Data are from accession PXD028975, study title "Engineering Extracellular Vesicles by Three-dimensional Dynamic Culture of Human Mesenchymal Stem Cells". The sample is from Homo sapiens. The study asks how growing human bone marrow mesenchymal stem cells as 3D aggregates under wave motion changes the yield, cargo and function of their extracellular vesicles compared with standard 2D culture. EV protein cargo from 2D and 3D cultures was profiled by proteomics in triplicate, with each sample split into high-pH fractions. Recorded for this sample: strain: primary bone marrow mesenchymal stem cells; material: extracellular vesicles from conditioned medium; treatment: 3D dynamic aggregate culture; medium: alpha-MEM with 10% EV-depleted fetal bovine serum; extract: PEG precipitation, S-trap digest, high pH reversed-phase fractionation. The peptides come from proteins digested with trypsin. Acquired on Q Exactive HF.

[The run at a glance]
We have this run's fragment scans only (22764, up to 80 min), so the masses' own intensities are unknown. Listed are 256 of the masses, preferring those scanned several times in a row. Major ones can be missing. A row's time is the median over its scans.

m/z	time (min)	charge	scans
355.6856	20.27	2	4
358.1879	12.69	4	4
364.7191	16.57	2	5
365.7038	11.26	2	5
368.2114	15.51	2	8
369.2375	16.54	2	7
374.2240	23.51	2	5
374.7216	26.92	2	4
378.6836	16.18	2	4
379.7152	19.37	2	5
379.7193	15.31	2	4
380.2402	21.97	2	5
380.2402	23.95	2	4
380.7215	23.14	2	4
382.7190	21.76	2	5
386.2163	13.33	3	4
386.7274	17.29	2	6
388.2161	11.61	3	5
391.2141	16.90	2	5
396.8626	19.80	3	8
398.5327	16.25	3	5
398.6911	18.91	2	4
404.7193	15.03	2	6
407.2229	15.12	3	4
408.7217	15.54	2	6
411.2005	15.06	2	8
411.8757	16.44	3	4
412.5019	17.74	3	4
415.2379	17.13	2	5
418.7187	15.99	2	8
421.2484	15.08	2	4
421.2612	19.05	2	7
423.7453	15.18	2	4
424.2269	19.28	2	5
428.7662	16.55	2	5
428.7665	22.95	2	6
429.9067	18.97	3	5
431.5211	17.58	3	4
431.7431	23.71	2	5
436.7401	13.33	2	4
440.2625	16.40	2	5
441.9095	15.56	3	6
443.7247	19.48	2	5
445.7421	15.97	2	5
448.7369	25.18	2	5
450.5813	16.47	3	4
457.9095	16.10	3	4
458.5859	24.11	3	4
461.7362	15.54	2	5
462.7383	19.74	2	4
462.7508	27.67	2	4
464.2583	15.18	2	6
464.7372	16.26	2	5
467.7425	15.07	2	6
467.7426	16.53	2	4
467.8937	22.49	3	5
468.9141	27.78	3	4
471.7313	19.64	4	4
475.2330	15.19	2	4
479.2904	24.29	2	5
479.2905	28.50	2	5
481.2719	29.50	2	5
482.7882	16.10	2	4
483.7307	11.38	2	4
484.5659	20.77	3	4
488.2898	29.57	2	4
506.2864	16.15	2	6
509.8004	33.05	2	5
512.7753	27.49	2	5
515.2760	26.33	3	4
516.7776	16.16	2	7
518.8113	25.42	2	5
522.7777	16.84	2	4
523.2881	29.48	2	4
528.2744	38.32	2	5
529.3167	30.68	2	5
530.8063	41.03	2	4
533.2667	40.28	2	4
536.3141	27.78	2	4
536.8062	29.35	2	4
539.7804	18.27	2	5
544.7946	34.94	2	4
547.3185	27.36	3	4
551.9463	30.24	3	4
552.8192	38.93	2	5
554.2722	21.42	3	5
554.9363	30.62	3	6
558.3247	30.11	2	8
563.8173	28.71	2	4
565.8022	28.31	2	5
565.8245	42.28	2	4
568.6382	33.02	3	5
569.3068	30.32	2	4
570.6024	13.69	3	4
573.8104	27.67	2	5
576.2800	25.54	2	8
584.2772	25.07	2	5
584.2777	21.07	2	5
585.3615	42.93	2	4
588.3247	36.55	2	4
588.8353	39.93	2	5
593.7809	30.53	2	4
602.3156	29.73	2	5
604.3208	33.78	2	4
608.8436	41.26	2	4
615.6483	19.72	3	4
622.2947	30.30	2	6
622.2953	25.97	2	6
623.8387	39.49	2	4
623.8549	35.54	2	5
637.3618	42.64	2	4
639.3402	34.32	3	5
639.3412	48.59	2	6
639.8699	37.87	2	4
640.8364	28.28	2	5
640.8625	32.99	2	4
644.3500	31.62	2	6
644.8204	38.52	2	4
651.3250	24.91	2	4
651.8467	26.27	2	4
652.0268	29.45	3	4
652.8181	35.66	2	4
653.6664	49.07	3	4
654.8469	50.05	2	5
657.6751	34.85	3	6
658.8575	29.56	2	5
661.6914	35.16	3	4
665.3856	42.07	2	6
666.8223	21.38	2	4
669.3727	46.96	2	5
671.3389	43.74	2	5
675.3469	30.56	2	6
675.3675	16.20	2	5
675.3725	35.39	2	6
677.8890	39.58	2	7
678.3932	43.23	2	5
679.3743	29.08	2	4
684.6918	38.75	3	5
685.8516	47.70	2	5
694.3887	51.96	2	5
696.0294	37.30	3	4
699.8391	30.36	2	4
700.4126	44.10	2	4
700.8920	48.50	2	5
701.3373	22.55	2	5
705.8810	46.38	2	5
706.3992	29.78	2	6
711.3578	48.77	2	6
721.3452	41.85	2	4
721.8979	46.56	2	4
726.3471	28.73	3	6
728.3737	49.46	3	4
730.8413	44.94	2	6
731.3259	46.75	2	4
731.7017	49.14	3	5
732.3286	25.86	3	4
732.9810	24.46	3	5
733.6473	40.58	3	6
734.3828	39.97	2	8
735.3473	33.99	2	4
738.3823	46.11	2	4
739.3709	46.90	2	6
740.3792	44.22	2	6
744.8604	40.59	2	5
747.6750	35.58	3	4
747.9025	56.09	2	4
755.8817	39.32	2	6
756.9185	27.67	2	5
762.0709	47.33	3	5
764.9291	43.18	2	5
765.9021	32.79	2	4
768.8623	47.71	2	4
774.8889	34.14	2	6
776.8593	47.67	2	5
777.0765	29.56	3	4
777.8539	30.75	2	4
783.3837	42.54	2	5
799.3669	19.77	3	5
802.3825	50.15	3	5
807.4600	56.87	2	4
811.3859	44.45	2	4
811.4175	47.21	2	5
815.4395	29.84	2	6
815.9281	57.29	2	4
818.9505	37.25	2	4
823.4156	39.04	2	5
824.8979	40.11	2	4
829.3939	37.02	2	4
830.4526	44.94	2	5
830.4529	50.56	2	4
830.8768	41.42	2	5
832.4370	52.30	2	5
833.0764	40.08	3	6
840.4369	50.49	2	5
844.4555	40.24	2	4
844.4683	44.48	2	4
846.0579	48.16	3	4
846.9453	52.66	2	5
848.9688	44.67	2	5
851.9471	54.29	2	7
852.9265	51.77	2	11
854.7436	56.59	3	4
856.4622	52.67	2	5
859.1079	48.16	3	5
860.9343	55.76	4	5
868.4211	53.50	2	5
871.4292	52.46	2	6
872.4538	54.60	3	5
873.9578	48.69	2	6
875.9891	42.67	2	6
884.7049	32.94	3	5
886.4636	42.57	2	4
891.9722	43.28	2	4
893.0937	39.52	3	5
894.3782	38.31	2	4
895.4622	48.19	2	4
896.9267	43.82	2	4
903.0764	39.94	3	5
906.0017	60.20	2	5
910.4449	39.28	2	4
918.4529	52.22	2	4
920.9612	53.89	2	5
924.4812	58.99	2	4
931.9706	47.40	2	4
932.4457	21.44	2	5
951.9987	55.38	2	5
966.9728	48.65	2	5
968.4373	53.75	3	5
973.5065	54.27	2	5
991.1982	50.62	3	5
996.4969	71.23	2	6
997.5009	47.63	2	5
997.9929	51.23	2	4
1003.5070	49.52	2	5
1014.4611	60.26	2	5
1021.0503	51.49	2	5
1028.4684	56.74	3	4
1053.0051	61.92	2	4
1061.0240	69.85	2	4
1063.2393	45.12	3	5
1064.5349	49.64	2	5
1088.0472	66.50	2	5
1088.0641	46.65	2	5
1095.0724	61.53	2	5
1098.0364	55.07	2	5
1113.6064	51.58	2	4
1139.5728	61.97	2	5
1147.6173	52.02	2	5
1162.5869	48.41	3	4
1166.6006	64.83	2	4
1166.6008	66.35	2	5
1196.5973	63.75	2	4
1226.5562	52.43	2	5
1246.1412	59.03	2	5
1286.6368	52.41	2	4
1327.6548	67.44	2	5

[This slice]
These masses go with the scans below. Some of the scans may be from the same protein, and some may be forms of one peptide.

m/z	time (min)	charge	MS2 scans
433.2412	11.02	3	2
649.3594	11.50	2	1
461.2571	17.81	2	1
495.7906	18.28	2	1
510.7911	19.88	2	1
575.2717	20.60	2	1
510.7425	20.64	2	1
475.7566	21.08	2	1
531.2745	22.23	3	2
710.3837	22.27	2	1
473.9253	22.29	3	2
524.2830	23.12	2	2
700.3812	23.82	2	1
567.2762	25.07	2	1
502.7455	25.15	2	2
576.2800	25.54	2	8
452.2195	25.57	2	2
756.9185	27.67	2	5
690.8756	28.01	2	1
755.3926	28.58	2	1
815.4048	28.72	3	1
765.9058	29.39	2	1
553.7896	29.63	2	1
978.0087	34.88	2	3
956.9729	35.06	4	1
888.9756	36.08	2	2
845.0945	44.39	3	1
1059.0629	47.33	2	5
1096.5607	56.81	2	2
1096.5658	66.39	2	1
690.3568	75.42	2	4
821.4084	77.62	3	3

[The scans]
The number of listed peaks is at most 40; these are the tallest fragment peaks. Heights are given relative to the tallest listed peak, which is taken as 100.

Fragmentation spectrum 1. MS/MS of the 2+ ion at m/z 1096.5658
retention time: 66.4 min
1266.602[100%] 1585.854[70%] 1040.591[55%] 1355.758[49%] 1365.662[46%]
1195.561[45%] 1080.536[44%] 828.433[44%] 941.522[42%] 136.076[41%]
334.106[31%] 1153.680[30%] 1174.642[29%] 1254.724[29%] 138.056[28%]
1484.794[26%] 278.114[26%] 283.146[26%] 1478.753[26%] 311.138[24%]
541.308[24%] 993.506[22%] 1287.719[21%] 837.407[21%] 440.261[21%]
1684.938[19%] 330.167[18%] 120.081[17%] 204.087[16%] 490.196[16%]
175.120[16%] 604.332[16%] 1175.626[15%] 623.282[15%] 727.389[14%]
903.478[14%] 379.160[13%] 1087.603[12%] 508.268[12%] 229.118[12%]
Proposed peptides: {"YNTEVTETTIVITWTPAPR": "99%"}
Annotated peaks:
136.076,imm. Y
175.120,y1
229.118,int. EV
278.114,b2
330.167,int. TEV
379.160,b3
440.261,y4
490.196,b4-H2O
541.308,y5
727.389,y6
828.433,y7
941.522,y8
1040.591,y9
1153.680,y10
1254.724,y11
1355.758,y12
1484.794,y13
1585.854,y14
1684.938,y15

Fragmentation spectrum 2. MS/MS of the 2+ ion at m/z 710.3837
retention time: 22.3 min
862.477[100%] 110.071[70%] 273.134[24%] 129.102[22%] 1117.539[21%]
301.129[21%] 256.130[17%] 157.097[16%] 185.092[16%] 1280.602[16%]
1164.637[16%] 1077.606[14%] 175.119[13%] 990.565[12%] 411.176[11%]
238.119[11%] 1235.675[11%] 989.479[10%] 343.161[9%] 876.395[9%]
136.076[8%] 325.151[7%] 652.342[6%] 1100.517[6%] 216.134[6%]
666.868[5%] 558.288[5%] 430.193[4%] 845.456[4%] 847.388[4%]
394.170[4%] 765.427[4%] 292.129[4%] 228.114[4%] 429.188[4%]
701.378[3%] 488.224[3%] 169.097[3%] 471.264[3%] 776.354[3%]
Proposed peptides: {"SPASSKPISINYR": "99%"}
Annotated peaks:
136.076,imm. Y
157.097,a2
169.097,int. PA
175.119,y1
185.092,b2
216.134,int. SK
238.119,b3-H2O
256.130,b3
325.151,b4-H2O
343.161,b4
430.193,b5
558.288,b6
652.342,y5
666.868,y12^2
701.378,prec-H2O^2
765.427,y6
845.456,y7-NH3
862.477,y7
990.565,y8
1077.606,y9
1164.637,y10
1235.675,y11

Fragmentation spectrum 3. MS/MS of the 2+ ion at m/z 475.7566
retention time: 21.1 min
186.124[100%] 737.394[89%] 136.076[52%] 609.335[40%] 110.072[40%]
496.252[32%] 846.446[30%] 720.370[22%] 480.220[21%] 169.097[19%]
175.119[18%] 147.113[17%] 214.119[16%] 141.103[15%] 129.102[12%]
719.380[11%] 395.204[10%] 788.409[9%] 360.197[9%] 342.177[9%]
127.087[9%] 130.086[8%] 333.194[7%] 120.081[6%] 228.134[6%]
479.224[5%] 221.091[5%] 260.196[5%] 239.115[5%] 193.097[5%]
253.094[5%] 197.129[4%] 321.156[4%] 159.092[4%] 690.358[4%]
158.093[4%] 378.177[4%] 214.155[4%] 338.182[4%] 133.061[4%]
Proposed peptides: {"NVQLTGYR": "99%"}
Annotated peaks:
136.076,imm. Y
158.093,y1-NH3
175.119,y1
186.124,a2
193.097,int. GY-CO
214.119,b2
221.091,int. GY
228.134,int. VQ
321.156,y2-NH3
338.182,y2
342.177,b3
360.197,y6-H2O^2
378.177,y3-NH3
395.204,y3
479.224,y4-NH3
496.252,y4
609.335,y5
719.380,y6-H2O
720.370,y6-NH3
737.394,y6

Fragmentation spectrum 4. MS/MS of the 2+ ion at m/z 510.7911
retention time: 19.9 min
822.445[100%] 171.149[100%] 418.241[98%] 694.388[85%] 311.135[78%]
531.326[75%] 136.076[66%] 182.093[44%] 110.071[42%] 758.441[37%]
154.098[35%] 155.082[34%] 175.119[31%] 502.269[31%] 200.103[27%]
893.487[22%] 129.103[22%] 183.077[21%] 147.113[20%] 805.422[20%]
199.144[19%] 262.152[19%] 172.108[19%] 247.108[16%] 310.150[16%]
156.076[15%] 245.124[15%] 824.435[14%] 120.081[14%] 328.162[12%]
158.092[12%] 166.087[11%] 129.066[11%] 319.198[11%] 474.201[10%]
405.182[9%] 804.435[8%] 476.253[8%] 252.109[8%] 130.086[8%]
Proposed peptides: {"VVSGLM[Oxidation]VATK": "45%"}
Annotated peaks:
129.103,y1-H2O
130.086,y1-NH3
147.113,y1
171.149,a2
199.144,b2
319.198,y3
405.182,int. SGLM[Oxidation]
502.269,prec-NH3^2
758.441,y8-CH4SO
804.435,y8-H2O
805.422,y8-NH3
822.445,y8

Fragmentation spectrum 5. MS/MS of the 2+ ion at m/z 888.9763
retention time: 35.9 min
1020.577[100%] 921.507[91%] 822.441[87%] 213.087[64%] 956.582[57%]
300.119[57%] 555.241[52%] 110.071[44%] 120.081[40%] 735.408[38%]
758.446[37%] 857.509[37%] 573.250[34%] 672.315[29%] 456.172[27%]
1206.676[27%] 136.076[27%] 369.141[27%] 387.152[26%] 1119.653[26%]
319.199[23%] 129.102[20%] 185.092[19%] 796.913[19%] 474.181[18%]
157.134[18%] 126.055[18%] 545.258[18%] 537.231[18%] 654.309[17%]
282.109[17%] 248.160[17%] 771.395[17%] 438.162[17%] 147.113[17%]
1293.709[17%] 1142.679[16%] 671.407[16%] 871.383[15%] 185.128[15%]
Proposed peptides: {"LAPDSSSVVVSGLM[Oxidation]VATK": "99%"}
Annotated peaks:
129.102,y1-H2O
147.113,y1
157.134,a2
185.128,b2
248.160,y2
282.109,int. PDS-H2O
300.119,int. PDS
319.199,y3
387.152,int. PDSS
474.181,int. PDSSS
573.250,int. PDSSSV
671.407,y7-CH4SO
735.408,y7
758.446,y8-CH4SO
796.913,y16^2
822.441,y8
857.509,y9-CH4SO
921.507,y9
956.582,y10-CH4SO
1020.577,y10
1119.653,y11
1142.679,y12-CH4SO
1206.676,y12
1293.709,y13

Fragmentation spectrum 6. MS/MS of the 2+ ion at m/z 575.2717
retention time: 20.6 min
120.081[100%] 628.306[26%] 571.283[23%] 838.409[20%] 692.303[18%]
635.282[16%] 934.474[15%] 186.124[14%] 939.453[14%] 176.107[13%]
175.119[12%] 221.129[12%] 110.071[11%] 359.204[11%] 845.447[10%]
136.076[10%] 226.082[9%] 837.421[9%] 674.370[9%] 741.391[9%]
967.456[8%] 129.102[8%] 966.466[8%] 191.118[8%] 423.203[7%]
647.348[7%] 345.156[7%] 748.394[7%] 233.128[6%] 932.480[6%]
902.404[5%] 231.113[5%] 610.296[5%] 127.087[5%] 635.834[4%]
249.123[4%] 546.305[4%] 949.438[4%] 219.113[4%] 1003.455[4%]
Proposed peptides: {"FT[Dehydrated]NIGPDTM[Oxidation]R": "75%"}
Annotated peaks:
120.081,imm. F
175.119,y1
231.113,b2
345.156,b3
359.204,y3-CH4SO
423.203,y3
571.283,y5-CH4SO
628.306,y6-CH4SO
635.282,y5
692.303,y6
741.391,y7-CH4SO
902.404,y8-NH3

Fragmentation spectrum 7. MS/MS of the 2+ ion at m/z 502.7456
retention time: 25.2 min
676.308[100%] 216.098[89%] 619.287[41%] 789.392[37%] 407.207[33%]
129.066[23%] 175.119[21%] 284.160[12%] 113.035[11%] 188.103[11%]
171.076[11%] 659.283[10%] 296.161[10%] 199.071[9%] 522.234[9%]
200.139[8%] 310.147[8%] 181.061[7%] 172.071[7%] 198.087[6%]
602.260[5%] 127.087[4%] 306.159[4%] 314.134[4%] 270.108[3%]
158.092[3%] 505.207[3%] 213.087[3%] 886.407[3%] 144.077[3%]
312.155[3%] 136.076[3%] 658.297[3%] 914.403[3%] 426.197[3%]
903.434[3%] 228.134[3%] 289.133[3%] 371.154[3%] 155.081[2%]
Proposed peptides: {"TNIGPDTMR": "99%"}
Annotated peaks:
127.087,int. GP-CO
155.081,int. GP
158.092,y1-NH3
175.119,y1
188.103,a2
198.087,b2-H2O
199.071,b2-NH3
200.139,int. NI-CO
213.087,int. PD
216.098,b2
228.134,int. NI
270.108,int. GPD
289.133,y2-NH3
306.159,y2
310.147,y5^2
312.155,b3-NH3
314.134,int. PDT
371.154,int. GPDT
407.207,y3
505.207,y4-NH3
522.234,y4
602.260,y5-NH3
619.287,y5
658.297,y6-H2O
659.283,y6-NH3
676.308,y6
789.392,y7
886.407,y8-NH3
903.434,y8

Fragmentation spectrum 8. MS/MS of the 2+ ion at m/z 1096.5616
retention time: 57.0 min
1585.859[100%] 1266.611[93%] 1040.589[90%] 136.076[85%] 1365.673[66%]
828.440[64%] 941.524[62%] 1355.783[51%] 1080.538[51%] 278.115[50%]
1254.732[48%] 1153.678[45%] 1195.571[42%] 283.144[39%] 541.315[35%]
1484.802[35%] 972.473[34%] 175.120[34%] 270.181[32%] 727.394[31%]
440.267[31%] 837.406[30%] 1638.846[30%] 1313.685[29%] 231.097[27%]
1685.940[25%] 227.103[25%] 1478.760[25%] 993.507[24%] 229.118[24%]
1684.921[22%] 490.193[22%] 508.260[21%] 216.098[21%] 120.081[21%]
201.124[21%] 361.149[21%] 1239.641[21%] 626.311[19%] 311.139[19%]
The same precursor as scan 1, but 9 min earlier. Recurring here: scan 1's y8, y9, y10, y11, y12, y13, y14 and y15.
Proposed peptides: {"YNTEVTETTIVITWTPAPR": "99%"}
Annotated peaks:
136.076,imm. Y
175.120,y1
201.124,int. VT
216.098,int. NT
229.118,int. EV
231.097,int. TE
278.115,b2
361.149,b3-H2O
440.267,y4
490.193,b4-H2O
541.315,y5
727.394,y6
828.440,y7
941.524,y8
1040.589,y9
1153.678,y10
1254.732,y11
1355.783,y12
1484.802,y13
1585.859,y14
1684.921,y15

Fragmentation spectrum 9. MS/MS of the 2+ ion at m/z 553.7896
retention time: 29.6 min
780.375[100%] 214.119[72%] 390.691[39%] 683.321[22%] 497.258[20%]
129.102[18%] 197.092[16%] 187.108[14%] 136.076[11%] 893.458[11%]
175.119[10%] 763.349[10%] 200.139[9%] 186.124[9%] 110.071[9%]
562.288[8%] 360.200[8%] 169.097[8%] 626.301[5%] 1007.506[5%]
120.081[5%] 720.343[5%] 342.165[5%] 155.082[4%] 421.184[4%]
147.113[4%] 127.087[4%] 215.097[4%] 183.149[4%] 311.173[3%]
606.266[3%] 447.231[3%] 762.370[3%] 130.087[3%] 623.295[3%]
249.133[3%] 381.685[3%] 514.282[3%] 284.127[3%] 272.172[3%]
Proposed peptides: {"VNLPGEHGQR": "99%"}
Annotated peaks:
110.071,imm. H
127.087,int. PG-CO
155.082,int. PG
175.119,y1
186.124,a2
197.092,b2-NH3
214.119,b2
284.127,int. PGE
342.165,y6^2
360.200,y3
381.685,y7-H2O^2
390.691,y7^2
421.184,int. PGEH
447.231,y8^2
497.258,y4
606.266,int. PGEHGQ
626.301,y5
683.321,y6
762.370,y7-H2O
763.349,y7-NH3
780.375,y7
893.458,y8
1007.506,y9

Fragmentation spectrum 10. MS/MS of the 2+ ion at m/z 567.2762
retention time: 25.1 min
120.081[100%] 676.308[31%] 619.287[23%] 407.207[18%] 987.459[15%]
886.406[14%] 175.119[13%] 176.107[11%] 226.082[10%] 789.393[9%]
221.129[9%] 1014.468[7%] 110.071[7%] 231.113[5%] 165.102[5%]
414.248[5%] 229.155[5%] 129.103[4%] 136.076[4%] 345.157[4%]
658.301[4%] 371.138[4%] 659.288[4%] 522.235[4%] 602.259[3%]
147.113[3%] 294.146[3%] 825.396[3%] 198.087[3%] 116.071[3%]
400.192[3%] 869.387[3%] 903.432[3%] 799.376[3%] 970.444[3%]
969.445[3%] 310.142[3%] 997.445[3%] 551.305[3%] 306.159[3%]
Compared with scan 7, this peptide measures about 129.06 Da heavier. The peaks in common include scan 7's y1, y2, y3, y4, y5, y6, y7 and y8. Moved by the same mass: that scan's b2 to 345.157 (b3 here).
Proposed peptides: {"FT[Dehydrated]NIGPDTMR": "90%"}
Annotated peaks:
120.081,imm. F
175.119,y1
198.087,int. T[Dehydrated]N
231.113,b2
306.159,y2
345.157,b3
407.207,y3
522.235,y4
602.259,y5-NH3
619.287,y5
658.301,y6-H2O
659.288,y6-NH3
676.308,y6
789.393,y7
886.406,y8-NH3
903.432,y8
969.445,y9-NH3
970.444,y9-NH3 iso1

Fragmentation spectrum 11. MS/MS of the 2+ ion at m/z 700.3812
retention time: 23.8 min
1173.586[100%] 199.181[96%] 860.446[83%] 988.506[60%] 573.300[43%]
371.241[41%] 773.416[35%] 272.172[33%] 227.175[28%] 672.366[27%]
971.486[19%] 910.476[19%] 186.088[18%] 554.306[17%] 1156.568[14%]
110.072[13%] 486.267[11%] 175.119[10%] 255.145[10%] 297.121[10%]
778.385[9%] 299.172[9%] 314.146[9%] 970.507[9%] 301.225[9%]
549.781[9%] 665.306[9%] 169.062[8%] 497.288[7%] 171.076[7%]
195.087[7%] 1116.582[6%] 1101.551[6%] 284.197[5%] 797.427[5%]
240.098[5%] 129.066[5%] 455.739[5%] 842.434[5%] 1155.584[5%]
Proposed peptides: {"LIGQQSTVSDVPR": "99%"}
Annotated peaks:
175.119,y1
186.088,int. GQ
199.181,a2
227.175,b2
255.145,y2-NH3
272.172,y2
284.197,b3
299.172,int. IGQ
314.146,int. GQQ
371.241,y3
486.267,y4
549.781,y10-H2O^2
573.300,y5
672.366,y6
773.416,y7
842.434,y8-H2O
860.446,y8
971.486,y9-NH3
988.506,y9
1155.584,y11-H2O
1156.568,y11-NH3
1173.586,y11

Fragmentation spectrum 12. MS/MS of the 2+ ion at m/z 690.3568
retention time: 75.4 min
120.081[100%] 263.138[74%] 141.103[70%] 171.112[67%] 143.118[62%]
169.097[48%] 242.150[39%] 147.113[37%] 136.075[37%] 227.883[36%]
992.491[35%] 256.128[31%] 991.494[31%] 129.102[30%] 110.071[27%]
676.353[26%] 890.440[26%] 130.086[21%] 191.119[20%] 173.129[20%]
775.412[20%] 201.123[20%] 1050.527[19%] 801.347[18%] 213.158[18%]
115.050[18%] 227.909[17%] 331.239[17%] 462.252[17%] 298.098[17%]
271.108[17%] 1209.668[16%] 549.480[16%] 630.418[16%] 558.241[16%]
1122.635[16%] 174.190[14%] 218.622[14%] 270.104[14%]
Proposed peptides: {"GLAFTDVDVDSIK": "99%"}
Annotated peaks:
120.081,imm. F
129.102,y1-H2O
130.086,y1-NH3
143.118,a2
147.113,y1
171.112,b2
242.150,b3
462.252,y4
676.353,y6
775.412,y7
890.440,y8
991.494,y9
992.491,y9 iso1

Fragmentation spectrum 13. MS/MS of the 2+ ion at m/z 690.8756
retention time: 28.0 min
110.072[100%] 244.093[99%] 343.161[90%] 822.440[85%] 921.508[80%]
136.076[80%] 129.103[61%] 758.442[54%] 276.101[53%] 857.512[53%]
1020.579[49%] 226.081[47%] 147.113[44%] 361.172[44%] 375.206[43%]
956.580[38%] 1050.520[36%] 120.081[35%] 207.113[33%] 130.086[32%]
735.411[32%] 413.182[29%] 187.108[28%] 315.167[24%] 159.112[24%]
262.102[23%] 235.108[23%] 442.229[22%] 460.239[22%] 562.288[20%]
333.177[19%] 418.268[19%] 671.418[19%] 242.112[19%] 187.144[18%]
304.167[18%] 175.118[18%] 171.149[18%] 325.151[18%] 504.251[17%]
Compared with scan 5, this peptide measures about 396.20 Da lighter. Recurring here: scan 5's y1, y7, y8, y9 and y10.
Proposed peptides: {"SSSVVVSGLM[Oxidation]VATK": "99%"}
Annotated peaks:
129.103,y1-H2O
130.086,y1-NH3
147.113,y1
159.112,int. SV-CO
187.108,int. SV
244.093,b3-H2O
262.102,b3
333.177,a4
343.161,b4-H2O
361.172,b4
418.268,y4
442.229,b5-H2O
460.239,b5
735.411,y7
758.442,y8-CH4SO
822.440,y8
857.512,y9-CH4SO
921.508,y9
956.580,y10-CH4SO
1020.579,y10

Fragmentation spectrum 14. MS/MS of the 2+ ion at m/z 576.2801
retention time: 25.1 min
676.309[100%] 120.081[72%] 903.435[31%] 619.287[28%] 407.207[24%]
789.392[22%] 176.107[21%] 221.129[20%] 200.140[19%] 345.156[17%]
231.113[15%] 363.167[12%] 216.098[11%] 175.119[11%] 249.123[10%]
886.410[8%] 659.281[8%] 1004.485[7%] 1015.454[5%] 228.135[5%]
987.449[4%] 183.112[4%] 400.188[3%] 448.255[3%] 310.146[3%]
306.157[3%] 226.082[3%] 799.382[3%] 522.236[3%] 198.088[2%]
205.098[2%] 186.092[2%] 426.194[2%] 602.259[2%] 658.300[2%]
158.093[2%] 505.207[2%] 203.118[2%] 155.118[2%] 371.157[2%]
Relative to scan 10, this peptide measures about 18.01 Da heavier. The peaks in common include scan 10's y1, y2, y3, y4, y5, y6, y7 and y8. Moved by the same mass: scan 10's b2 to 249.123, b3 to 363.167.
Proposed peptides: {"FTNIGPDTMR": "99%"}
Annotated peaks:
120.081,imm. F
158.093,y1-NH3
175.119,y1
198.088,int. TN-H2O
200.140,int. NI-CO
216.098,int. TN
221.129,a2
228.135,int. NI
231.113,b2-H2O
249.123,b2
306.157,y2
310.146,y5^2
345.156,b3-H2O
363.167,b3
371.157,int. GPDT
407.207,y3
505.207,y4-NH3
522.236,y4
602.259,y5-NH3
619.287,y5
658.300,y6-H2O
659.281,y6-NH3
676.309,y6
789.392,y7
886.410,y8-NH3
903.435,y8
987.449,y9-NH3
1004.485,y9

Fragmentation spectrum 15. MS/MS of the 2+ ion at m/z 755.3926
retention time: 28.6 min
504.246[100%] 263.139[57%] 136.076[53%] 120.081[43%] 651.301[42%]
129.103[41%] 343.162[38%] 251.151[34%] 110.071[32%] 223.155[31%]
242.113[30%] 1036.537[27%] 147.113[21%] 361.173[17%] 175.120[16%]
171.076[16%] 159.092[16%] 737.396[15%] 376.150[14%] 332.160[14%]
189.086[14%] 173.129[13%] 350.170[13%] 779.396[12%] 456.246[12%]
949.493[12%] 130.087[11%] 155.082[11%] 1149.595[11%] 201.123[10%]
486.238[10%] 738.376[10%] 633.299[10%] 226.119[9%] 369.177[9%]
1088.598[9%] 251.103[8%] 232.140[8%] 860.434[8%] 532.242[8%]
Proposed peptides: {"STATISGLKPGVDYT": "90%"}
Annotated peaks:
136.076,imm. Y
171.076,b2-H2O
189.086,b2
242.113,b3-H2O
343.162,b4-H2O
361.173,b4
369.177,int. PGVD
456.246,b5-H2O
532.242,int. PGVDY
633.299,y6-H2O
651.301,y6
779.396,y7
949.493,y9
1036.537,y10

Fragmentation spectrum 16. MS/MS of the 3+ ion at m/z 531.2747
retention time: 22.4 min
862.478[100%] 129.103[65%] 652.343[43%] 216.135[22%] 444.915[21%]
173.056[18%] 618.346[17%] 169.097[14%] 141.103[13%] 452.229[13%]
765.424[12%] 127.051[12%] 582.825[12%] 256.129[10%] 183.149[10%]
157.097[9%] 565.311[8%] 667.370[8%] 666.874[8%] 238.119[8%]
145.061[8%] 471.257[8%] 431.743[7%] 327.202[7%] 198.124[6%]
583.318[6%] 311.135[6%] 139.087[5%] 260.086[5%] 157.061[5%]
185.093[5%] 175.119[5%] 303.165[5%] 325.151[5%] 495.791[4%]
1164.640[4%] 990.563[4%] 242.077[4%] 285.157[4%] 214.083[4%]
Relative to scan 2, this peptide measures about 172.05 Da heavier. Recurring here: that scan's y1, y5, y6, y7, y8, y10 and y12^2.
Proposed peptides: {"GDSPASSKPISINYR": "99%"}
Annotated peaks:
141.103,int. PA-CO
145.061,a2
157.097,int. SP-CO
169.097,int. PA
173.056,b2
175.119,y1
185.093,int. SP
198.124,int. SK-H2O
216.135,int. SK
238.119,int. SPA-H2O
242.077,b3-H2O
256.129,int. SPA
260.086,b3
285.157,int. SSK-H2O
303.165,int. SSK
431.743,y7^2
444.915,y12^3
452.229,y3
471.257,int. PASSK
495.791,y8^2
565.311,y4
582.825,y10^2
618.346,y11^2
652.343,y5
666.874,y12^2
667.370,y12^2 iso1
765.424,y6
862.478,y7
990.563,y8
1164.640,y10

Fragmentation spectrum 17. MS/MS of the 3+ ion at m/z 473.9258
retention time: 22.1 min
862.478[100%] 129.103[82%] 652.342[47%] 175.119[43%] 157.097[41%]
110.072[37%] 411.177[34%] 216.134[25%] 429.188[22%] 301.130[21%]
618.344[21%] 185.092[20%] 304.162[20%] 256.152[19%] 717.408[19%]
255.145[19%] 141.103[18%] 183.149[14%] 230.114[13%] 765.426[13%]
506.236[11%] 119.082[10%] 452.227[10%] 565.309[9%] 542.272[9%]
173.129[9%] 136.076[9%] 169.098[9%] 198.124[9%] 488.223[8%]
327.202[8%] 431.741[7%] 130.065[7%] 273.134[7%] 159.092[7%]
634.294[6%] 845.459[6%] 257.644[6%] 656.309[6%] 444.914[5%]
The same neutral mass as scan 2, in a different charge state and at about the same time. The peaks in common include that scan's b2, y1, y5, y6 and y7.
Proposed peptides: {"SPASSKPISINYR": "99%"}
Annotated peaks:
136.076,imm. Y
141.103,int. PA-CO
157.097,a2
169.098,int. PA
175.119,y1
185.092,b2
198.124,int. SK-H2O
216.134,int. SK
431.741,y7^2
444.914,y12^3
452.227,y3
565.309,y4
618.344,y11^2
652.342,y5
765.426,y6
845.459,y7-NH3
862.478,y7

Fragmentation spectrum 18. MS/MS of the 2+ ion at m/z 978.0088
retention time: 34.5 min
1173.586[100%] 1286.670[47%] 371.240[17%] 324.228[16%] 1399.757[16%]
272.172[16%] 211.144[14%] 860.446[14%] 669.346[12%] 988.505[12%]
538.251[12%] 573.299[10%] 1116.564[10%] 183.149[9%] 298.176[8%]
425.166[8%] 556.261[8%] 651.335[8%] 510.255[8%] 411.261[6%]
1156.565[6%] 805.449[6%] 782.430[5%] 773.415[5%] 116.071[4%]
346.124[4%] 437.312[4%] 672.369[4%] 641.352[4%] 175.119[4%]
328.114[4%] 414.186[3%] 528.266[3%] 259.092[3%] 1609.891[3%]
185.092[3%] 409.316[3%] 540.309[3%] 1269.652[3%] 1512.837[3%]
Relative to scan 11, the neutral mass is about 555.26 Da heavier. Shared peaks include scan 11's y2, y3, y5, y6, y7, y8, y9 and y11. Shifted by that mass: that scan's b2 to 782.430 (b7 here).
Proposed peptides: {"EESPLLIGQQSTVSDVPR": "99%"}
Annotated peaks:
175.119,y1
183.149,int. PL-CO
185.092,int. SP
211.144,int. PL
259.092,b2
272.172,y2
298.176,int. SPL
324.228,int. PLL
328.114,b3-H2O
346.124,b3
371.240,y3
411.261,int. SPLL
425.166,b4-H2O
437.312,int. PLLI
528.266,a5
538.251,b5-H2O
556.261,b5
573.299,y5
641.352,a6
651.335,b6-H2O
669.346,b6
672.369,y6
773.415,y7
782.430,b7
805.449,y15^2
860.446,y8
988.505,y9
1116.564,y10
1156.565,y11-NH3
1173.586,y11
1269.652,y12-NH3
1286.670,y12
1399.757,y13
1512.837,y14
1609.891,y15

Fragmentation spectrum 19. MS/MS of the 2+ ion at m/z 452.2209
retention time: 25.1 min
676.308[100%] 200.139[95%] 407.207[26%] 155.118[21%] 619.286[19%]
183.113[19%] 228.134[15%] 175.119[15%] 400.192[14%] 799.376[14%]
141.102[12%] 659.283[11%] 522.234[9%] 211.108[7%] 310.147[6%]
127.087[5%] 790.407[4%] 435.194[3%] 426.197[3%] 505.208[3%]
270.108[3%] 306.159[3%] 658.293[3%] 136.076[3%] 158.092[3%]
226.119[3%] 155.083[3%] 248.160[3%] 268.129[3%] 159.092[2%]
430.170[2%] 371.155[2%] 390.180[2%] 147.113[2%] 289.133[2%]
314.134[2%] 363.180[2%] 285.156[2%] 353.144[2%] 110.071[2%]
Compared with scan 7, this peptide measures about 101.05 Da lighter. Recurring here: scan 7's y1, y2, y3, y4, y5, y5^2 and y6.
Proposed peptides: {"NIGPDTMR": "99%"}
Annotated peaks:
127.087,int. GP-CO
155.083,int. GP
158.092,y1-NH3
175.119,y1
200.139,a2
211.108,b2-NH3
228.134,b2
268.129,b3-NH3
270.108,int. GPD
285.156,b3
289.133,y2-NH3
306.159,y2
310.147,y5^2
314.134,int. PDT
371.155,int. GPDT
390.180,y3-NH3
407.207,y3
505.208,y4-NH3
522.234,y4
619.286,y5
658.293,y6-H2O
659.283,y6-NH3
676.308,y6

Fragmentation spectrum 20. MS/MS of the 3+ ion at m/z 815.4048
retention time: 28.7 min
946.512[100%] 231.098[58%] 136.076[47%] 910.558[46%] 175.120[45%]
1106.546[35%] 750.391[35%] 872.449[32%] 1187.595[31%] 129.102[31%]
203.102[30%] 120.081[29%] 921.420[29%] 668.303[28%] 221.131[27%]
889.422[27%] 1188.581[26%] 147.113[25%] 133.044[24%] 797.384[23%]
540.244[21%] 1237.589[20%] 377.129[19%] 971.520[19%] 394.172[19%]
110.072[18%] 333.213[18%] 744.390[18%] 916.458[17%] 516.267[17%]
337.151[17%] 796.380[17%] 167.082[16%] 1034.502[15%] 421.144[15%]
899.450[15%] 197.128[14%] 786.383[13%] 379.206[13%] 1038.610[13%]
Proposed peptides: {"TEIDKPSQMQVTDVQD[Dehydrated]NSISVK": "30%", "TEIDKPSQMQVTDVQDNS[Dehydrated]ISVK": "5%"}
Annotated peaks (first sequence):
129.102,y1-H2O
147.113,y1
203.102,a2
231.098,b2
333.213,y3
744.390,y7
872.449,y8
899.450,b8
971.520,y9
1187.595,y11

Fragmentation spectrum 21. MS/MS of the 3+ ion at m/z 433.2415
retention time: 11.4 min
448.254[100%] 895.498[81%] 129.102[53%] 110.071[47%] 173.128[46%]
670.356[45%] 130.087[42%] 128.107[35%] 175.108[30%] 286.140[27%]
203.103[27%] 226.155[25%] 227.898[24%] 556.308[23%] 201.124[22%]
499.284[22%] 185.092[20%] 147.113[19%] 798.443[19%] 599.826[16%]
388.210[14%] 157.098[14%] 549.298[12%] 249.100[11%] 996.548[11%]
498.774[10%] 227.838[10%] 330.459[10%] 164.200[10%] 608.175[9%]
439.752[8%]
Proposed peptides: {"VTTTPKNGPGPTK": "99%"}
Annotated peaks:
129.102,y1-H2O
130.087,y1-NH3
147.113,y1
173.128,a2
175.108,int. TT-CO
185.092,int. TT-H2O
201.124,b2
203.103,int. TT
226.155,int. PK
448.254,y9^2
498.774,y10^2
499.284,y5
549.298,y11^2
556.308,y6
599.826,y12^2
670.356,y7
798.443,y8
895.498,y9
996.548,y10

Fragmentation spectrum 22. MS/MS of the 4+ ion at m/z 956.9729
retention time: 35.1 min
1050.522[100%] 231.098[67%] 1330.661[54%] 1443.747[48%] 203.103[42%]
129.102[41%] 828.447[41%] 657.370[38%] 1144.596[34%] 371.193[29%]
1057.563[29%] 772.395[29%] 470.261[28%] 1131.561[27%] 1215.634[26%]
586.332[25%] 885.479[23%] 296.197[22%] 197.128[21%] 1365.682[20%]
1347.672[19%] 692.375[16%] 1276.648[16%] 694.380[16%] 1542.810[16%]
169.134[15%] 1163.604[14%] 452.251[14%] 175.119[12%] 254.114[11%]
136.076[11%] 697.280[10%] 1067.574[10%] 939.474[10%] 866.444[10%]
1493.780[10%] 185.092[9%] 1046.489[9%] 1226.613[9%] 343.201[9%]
Proposed peptides: {"TEIDKPSQM[Oxidation]QVTDVQDNSISVKW[Oxidation]LPSSSPVTGYR": "30%", "TEIDKP[Oxidation]SQMQVTDVQDNSISVKW[Oxidation]LPSSSPVTGYR": "5%"}
Annotated peaks (first sequence):
136.076,imm. Y
175.119,y1
203.103,a2
231.098,b2
371.193,int. SSPV
692.375,y6
866.444,y8
1046.489,b9
1050.522,y10
1163.604,y11
1276.648,y23^2
1347.672,y12-H2O
1365.682,y12
1493.780,y13

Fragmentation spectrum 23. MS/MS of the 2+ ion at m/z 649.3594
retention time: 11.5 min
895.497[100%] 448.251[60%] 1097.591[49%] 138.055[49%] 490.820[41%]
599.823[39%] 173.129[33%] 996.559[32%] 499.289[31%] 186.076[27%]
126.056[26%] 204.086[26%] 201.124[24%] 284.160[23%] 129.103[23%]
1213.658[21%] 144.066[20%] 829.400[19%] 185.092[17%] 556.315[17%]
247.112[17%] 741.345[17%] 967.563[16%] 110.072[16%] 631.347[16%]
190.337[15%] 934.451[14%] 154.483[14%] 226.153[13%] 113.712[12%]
The same neutral mass as scan 21, at another charge and at about the same time. Shared peaks include that scan's b2, y5, y6, y9, y9^2, y10 and y12^2.
Proposed peptides: {"VTTTPKNGPGPTK": "99%"}
Annotated peaks:
129.103,y1-H2O
173.129,a2
201.124,b2
226.153,int. PK
284.160,b3-H2O
448.251,y9^2
499.289,y5
556.315,y6
599.823,y12^2
895.497,y9
996.559,y10
1097.591,y11

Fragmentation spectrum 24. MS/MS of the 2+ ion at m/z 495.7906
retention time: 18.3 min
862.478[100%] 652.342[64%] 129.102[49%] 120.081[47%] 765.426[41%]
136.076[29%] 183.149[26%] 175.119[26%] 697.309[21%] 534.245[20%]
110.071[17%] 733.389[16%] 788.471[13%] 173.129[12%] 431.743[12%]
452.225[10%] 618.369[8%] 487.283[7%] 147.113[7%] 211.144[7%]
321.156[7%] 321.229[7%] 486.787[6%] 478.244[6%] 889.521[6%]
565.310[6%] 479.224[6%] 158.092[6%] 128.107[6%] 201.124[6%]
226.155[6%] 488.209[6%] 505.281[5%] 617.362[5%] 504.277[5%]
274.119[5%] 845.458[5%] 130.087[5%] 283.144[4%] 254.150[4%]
Compared with scan 2, this peptide measures about 429.19 Da lighter. The peaks in common include that scan's y1, y5, y6 and y7.
Proposed peptides: {"KPISINYR": "99%"}
Annotated peaks:
136.076,imm. Y
158.092,y1-NH3
173.129,int. IS-CO
175.119,y1
183.149,int. PI-CO
201.124,int. IS
211.144,int. PI
226.155,b2
321.156,y2-NH3
321.229,b3-H2O
431.743,y7^2
452.225,y3
486.787,prec-H2O^2
565.310,y4
652.342,y5
765.426,y6
845.458,y7-NH3
862.478,y7

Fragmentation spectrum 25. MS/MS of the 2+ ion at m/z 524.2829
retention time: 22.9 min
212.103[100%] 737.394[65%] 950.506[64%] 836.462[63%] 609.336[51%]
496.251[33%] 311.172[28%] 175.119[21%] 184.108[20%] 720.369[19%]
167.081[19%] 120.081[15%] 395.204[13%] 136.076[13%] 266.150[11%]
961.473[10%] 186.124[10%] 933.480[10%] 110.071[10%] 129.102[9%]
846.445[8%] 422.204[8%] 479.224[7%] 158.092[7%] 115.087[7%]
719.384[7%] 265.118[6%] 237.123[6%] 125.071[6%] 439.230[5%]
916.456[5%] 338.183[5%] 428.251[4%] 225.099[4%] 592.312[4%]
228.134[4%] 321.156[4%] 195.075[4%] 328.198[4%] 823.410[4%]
Compared with scan 3, this peptide measures about 97.05 Da heavier. Shared peaks include scan 3's y1, y2, y3, y4, y5 and y6. Shifted by that mass: that scan's b2 to 311.172 (b3 here), b3 to 439.230 (b4 here).
Proposed peptides: {"PNVQLTGYR": "99%"}
Annotated peaks:
136.076,imm. Y
158.092,y1-NH3
175.119,y1
184.108,a2
195.075,b2-NH3
212.103,b2
228.134,int. VQ
311.172,b3
321.156,y2-NH3
338.183,y2
395.204,y3
422.204,b4-NH3
439.230,b4
479.224,y4-NH3
496.251,y4
592.312,y5-NH3
609.336,y5
719.384,y6-H2O
720.369,y6-NH3
737.394,y6
836.462,y7
933.480,y8-NH3
950.506,y8

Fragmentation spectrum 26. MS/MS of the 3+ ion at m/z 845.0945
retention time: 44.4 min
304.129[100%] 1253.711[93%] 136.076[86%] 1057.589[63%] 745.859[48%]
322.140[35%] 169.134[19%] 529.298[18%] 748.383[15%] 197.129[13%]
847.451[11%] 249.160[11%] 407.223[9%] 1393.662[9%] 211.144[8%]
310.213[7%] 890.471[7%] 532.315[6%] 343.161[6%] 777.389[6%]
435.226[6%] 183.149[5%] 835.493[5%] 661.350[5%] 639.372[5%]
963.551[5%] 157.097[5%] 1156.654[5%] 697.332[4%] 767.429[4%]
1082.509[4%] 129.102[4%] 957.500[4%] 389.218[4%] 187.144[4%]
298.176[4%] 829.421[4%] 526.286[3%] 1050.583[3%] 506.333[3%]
Proposed peptides: {"SPPTNLHLEANPDTGVLTVSWER": "50%"}
Annotated peaks:
157.097,a2
777.389,y6
890.471,y7

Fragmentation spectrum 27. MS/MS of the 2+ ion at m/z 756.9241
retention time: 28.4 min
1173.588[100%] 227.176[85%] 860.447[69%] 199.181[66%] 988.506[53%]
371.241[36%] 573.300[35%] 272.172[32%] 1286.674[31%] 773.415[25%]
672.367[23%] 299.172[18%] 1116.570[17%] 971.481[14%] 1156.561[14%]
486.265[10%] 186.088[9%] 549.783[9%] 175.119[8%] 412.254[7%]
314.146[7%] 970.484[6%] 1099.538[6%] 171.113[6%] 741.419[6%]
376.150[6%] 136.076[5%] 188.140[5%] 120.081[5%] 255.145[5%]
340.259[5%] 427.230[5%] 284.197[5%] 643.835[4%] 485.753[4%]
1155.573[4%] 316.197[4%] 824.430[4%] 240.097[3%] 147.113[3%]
Relative to scan 11, the neutral mass is about 113.09 Da heavier. Shared peaks include that scan's y3, y4, y5, y6, y7, y8, y9 and y11.
Proposed peptides: {"LLIGQQSTVSDVPR": "99%"}
Annotated peaks:
171.113,int. IG
175.119,y1
186.088,int. GQ
199.181,a2
227.176,b2
255.145,y2-NH3
272.172,y2
284.197,int. LIG
299.172,int. IGQ
314.146,int. GQQ
340.259,b3
371.241,y3
412.254,int. LIGQ
427.230,int. IGQQ
485.753,y9-H2O^2
486.265,y4
549.783,y10-H2O^2
573.300,y5
643.835,y12^2
672.367,y6
773.415,y7
860.447,y8
971.481,y9-NH3
988.506,y9
1099.538,y10-NH3
1116.570,y10
1155.573,y11-H2O
1156.561,y11-NH3
1173.588,y11
1286.674,y12

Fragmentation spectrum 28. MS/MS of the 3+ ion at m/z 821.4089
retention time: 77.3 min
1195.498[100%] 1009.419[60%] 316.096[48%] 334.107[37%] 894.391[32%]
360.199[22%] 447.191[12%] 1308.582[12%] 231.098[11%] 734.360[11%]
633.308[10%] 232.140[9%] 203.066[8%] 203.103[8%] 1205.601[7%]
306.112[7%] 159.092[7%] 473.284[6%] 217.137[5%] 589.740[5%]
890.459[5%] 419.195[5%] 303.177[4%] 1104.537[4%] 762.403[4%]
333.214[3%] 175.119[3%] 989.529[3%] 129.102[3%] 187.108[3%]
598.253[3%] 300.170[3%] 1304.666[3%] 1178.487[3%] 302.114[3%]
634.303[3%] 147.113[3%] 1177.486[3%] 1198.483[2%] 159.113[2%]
Proposed peptides: {"TEIDKPSQMQVTDVQDNSISVK": "90%"}
Annotated peaks:
129.102,y1-H2O
147.113,y1
203.103,a2
231.098,b2
333.214,y3
762.403,y7
890.459,y8
989.529,y9
1205.601,y11
1304.666,y12
Apparently also in the isolation window: DSMIWDC[Carbamidomethyl]TC[Carbamidomethyl]IGAGR [z=2] - y1 175.119, b2 203.066, y2 232.140, y3 303.177, b3 334.107, y4 360.199, b4 447.191, y5 473.284, y7 734.360, y8 894.391, y9 1009.419, y10 1195.498, y11 1308.582

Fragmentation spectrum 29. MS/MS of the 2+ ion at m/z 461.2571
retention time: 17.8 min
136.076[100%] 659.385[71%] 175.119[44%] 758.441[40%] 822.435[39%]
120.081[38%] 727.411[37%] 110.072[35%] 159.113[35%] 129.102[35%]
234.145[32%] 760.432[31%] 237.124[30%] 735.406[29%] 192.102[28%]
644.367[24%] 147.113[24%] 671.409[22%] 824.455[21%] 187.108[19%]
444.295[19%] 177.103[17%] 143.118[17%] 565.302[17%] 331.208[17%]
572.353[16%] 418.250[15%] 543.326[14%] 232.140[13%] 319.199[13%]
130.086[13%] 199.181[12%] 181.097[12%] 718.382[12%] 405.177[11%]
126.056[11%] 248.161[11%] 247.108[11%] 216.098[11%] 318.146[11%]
Against scan 13, the neutral mass is about 459.24 Da lighter. The peaks in common include scan 13's y1, y7 and y8.
Proposed peptides: {"VSGLM[Oxidation]VATK": "99%"}
Annotated peaks:
129.102,y1-H2O
130.086,y1-NH3
147.113,y1
159.113,a2
187.108,b2
248.161,y2
319.199,y3
565.302,y5
671.409,y7-CH4SO
718.382,y7-NH3
735.406,y7
758.441,y8-CH4SO
822.435,y8

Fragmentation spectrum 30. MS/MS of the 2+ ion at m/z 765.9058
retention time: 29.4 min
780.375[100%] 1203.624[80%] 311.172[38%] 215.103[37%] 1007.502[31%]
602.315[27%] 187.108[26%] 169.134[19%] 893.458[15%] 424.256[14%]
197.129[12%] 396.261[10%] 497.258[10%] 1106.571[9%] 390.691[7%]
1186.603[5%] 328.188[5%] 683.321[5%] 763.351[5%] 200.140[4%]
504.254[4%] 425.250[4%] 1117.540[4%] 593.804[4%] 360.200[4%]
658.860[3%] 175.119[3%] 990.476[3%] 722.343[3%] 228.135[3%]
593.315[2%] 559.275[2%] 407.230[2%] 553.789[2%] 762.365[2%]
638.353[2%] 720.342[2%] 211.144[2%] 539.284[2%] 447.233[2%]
Against scan 9, the neutral mass is about 424.23 Da heavier. The peaks in common include that scan's y3, y4, y6, y7, y7^2, y8, y8^2 and y9. Shifted by that mass: scan 9's b2 to 638.353 (b6 here).
Proposed peptides: {"DVIPVNLPGEHGQR": "99%"}
Annotated peaks:
169.134,int. PV-CO
175.119,y1
187.108,a2
197.129,int. PV
200.140,int. NL-CO
211.144,int. IP
215.103,b2
228.135,int. NL
311.172,int. PVN
328.188,b3
360.200,y3
390.691,y7^2
407.230,b4-H2O
424.256,int. IPVN
447.233,y8^2
497.258,y4
504.254,y9^2
553.789,y10^2
593.315,y11-H2O^2
593.804,y11-NH3^2
602.315,y11^2
638.353,b6
658.860,y12^2
683.321,y6
762.365,y7-H2O
763.351,y7-NH3
780.375,y7
893.458,y8
990.476,y9-NH3
1007.502,y9
1106.571,y10
1186.603,y11-NH3
1203.624,y11

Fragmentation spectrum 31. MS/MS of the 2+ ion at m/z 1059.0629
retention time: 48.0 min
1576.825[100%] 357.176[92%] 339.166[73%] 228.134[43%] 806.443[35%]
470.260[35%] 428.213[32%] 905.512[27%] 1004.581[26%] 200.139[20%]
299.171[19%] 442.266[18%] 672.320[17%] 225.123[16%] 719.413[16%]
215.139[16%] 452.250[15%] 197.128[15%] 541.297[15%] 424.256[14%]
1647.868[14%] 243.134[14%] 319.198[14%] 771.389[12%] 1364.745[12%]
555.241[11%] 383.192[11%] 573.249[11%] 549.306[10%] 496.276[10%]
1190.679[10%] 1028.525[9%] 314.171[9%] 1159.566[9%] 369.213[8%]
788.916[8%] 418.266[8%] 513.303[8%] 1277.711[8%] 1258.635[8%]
Proposed peptides: {"EINLAPDSSSVVVSGLMVATK": "99%"}
Annotated peaks:
200.139,int. IN-CO
215.139,a2
225.123,b2-H2O
228.134,int. IN
243.134,b2
299.171,int. NLA
319.198,y3
339.166,b3-H2O
357.176,b3
418.266,y4
442.266,a4
452.250,b4-H2O
470.260,b4
513.303,a5
541.297,b5
549.306,y5
573.249,int. PDSSSV
719.413,y7
788.916,y16^2
806.443,y8
905.512,y9
1004.581,y10
1190.679,y12
1277.711,y13
1364.745,y14
1576.825,y16
1647.868,y17

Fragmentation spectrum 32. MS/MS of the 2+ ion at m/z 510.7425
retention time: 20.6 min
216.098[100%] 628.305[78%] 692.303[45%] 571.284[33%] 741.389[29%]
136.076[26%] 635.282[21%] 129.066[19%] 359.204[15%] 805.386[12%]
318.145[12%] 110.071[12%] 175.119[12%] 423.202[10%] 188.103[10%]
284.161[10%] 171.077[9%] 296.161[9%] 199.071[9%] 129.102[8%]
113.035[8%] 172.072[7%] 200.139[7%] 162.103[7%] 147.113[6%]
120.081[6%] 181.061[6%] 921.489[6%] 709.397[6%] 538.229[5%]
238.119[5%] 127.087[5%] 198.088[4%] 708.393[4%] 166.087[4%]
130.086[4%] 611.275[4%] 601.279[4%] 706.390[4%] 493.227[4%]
Relative to scan 7, this peptide measures about 15.99 Da heavier. The peaks in common include that scan's b2 and y1. Shifted by that mass, divided by the ion's charge: that scan's y3 to 423.202, y4 to 538.229, y5 to 635.282, y5^2 to 318.145, y6 to 692.303.
Proposed peptides: {"TNIGPDTM[Oxidation]R": "99%"}
Annotated peaks:
175.119,y1
188.103,a2
198.088,b2-H2O
199.071,b2-NH3
216.098,b2
318.145,y5^2
359.204,y3-CH4SO
423.202,y3
538.229,y4
571.284,y5-CH4SO
628.305,y6-CH4SO
635.282,y5
692.303,y6
741.389,y7-CH4SO
805.386,y7

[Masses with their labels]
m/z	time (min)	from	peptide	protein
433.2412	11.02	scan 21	VTTTPKNGPGPTK	FN1
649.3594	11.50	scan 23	VTTTPKNGPGPTK	FN1
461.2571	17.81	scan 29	VSGLM[Oxidation]VATK	FN1
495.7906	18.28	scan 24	KPISINYR	FN1
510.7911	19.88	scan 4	VVSGLM[Oxidation]VATK (only a guess)	FN1, if the peptide is right
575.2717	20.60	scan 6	FT[Dehydrated]NIGPDTM[Oxidation]R (uncertain)	FN1, if the peptide is right
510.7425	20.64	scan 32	TNIGPDTM[Oxidation]R	FN1
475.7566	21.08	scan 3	NVQLTGYR	FN1
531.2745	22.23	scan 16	GDSPASSKPISINYR	FN1
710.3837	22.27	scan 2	SPASSKPISINYR	FN1
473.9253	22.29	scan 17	SPASSKPISINYR	FN1
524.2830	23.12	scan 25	PNVQLTGYR	FN1
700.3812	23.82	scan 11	LIGQQSTVSDVPR	FN1
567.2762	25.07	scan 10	FT[Dehydrated]NIGPDTMR	FN1
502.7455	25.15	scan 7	TNIGPDTMR	FN1
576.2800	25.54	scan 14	FTNIGPDTMR	FN1
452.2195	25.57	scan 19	NIGPDTMR	FN1
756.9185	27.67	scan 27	LLIGQQSTVSDVPR	FN1
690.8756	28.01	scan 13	SSSVVVSGLM[Oxidation]VATK	FN1
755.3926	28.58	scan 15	STATISGLKPGVDYT	FN1
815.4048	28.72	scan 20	TEIDKPSQMQVTDVQD[Dehydrated]NSISVK (only a guess)	FN1, if the peptide is right
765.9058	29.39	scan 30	DVIPVNLPGEHGQR	FN1
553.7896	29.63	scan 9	VNLPGEHGQR	FN1
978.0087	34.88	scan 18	EESPLLIGQQSTVSDVPR	FN1
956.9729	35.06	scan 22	TEIDKPSQM[Oxidation]QVTDVQDNSISVKW[Oxidation]LPSSSPVTGYR (only a guess)	FN1, if the peptide is right
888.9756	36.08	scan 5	LAPDSSSVVVSGLM[Oxidation]VATK	FN1
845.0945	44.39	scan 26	SPPTNLHLEANPDTGVLTVSWER (uncertain)	FN1, if the peptide is right
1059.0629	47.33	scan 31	EINLAPDSSSVVVSGLMVATK	FN1
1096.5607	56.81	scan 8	YNTEVTETTIVITWTPAPR	FN1
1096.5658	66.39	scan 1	YNTEVTETTIVITWTPAPR	FN1
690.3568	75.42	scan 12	GLAFTDVDVDSIK	FN1
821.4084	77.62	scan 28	TEIDKPSQMQVTDVQDNSISVK	FN1

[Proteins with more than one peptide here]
- Scans 1, 2, 3, 5, 7, 8, 9, 10, 11, 12, 13, 14, 15, 16, 17, 18, 19, 21, 23, 24, 25, 27, 28, 29, 30, 31 and 32: 22 peptides of Fibronectin (FN1, P02751). These scans cover residues 940-953, 1094-1112, 1366-1375, 1526-1543, 1592-1606, 1616-1652, 1665-1677, 1728-1740, 1836-1844 and 1858-1878 of its 2477 residues. Scans 4, 6, 20, 22 and 26 may belong here too.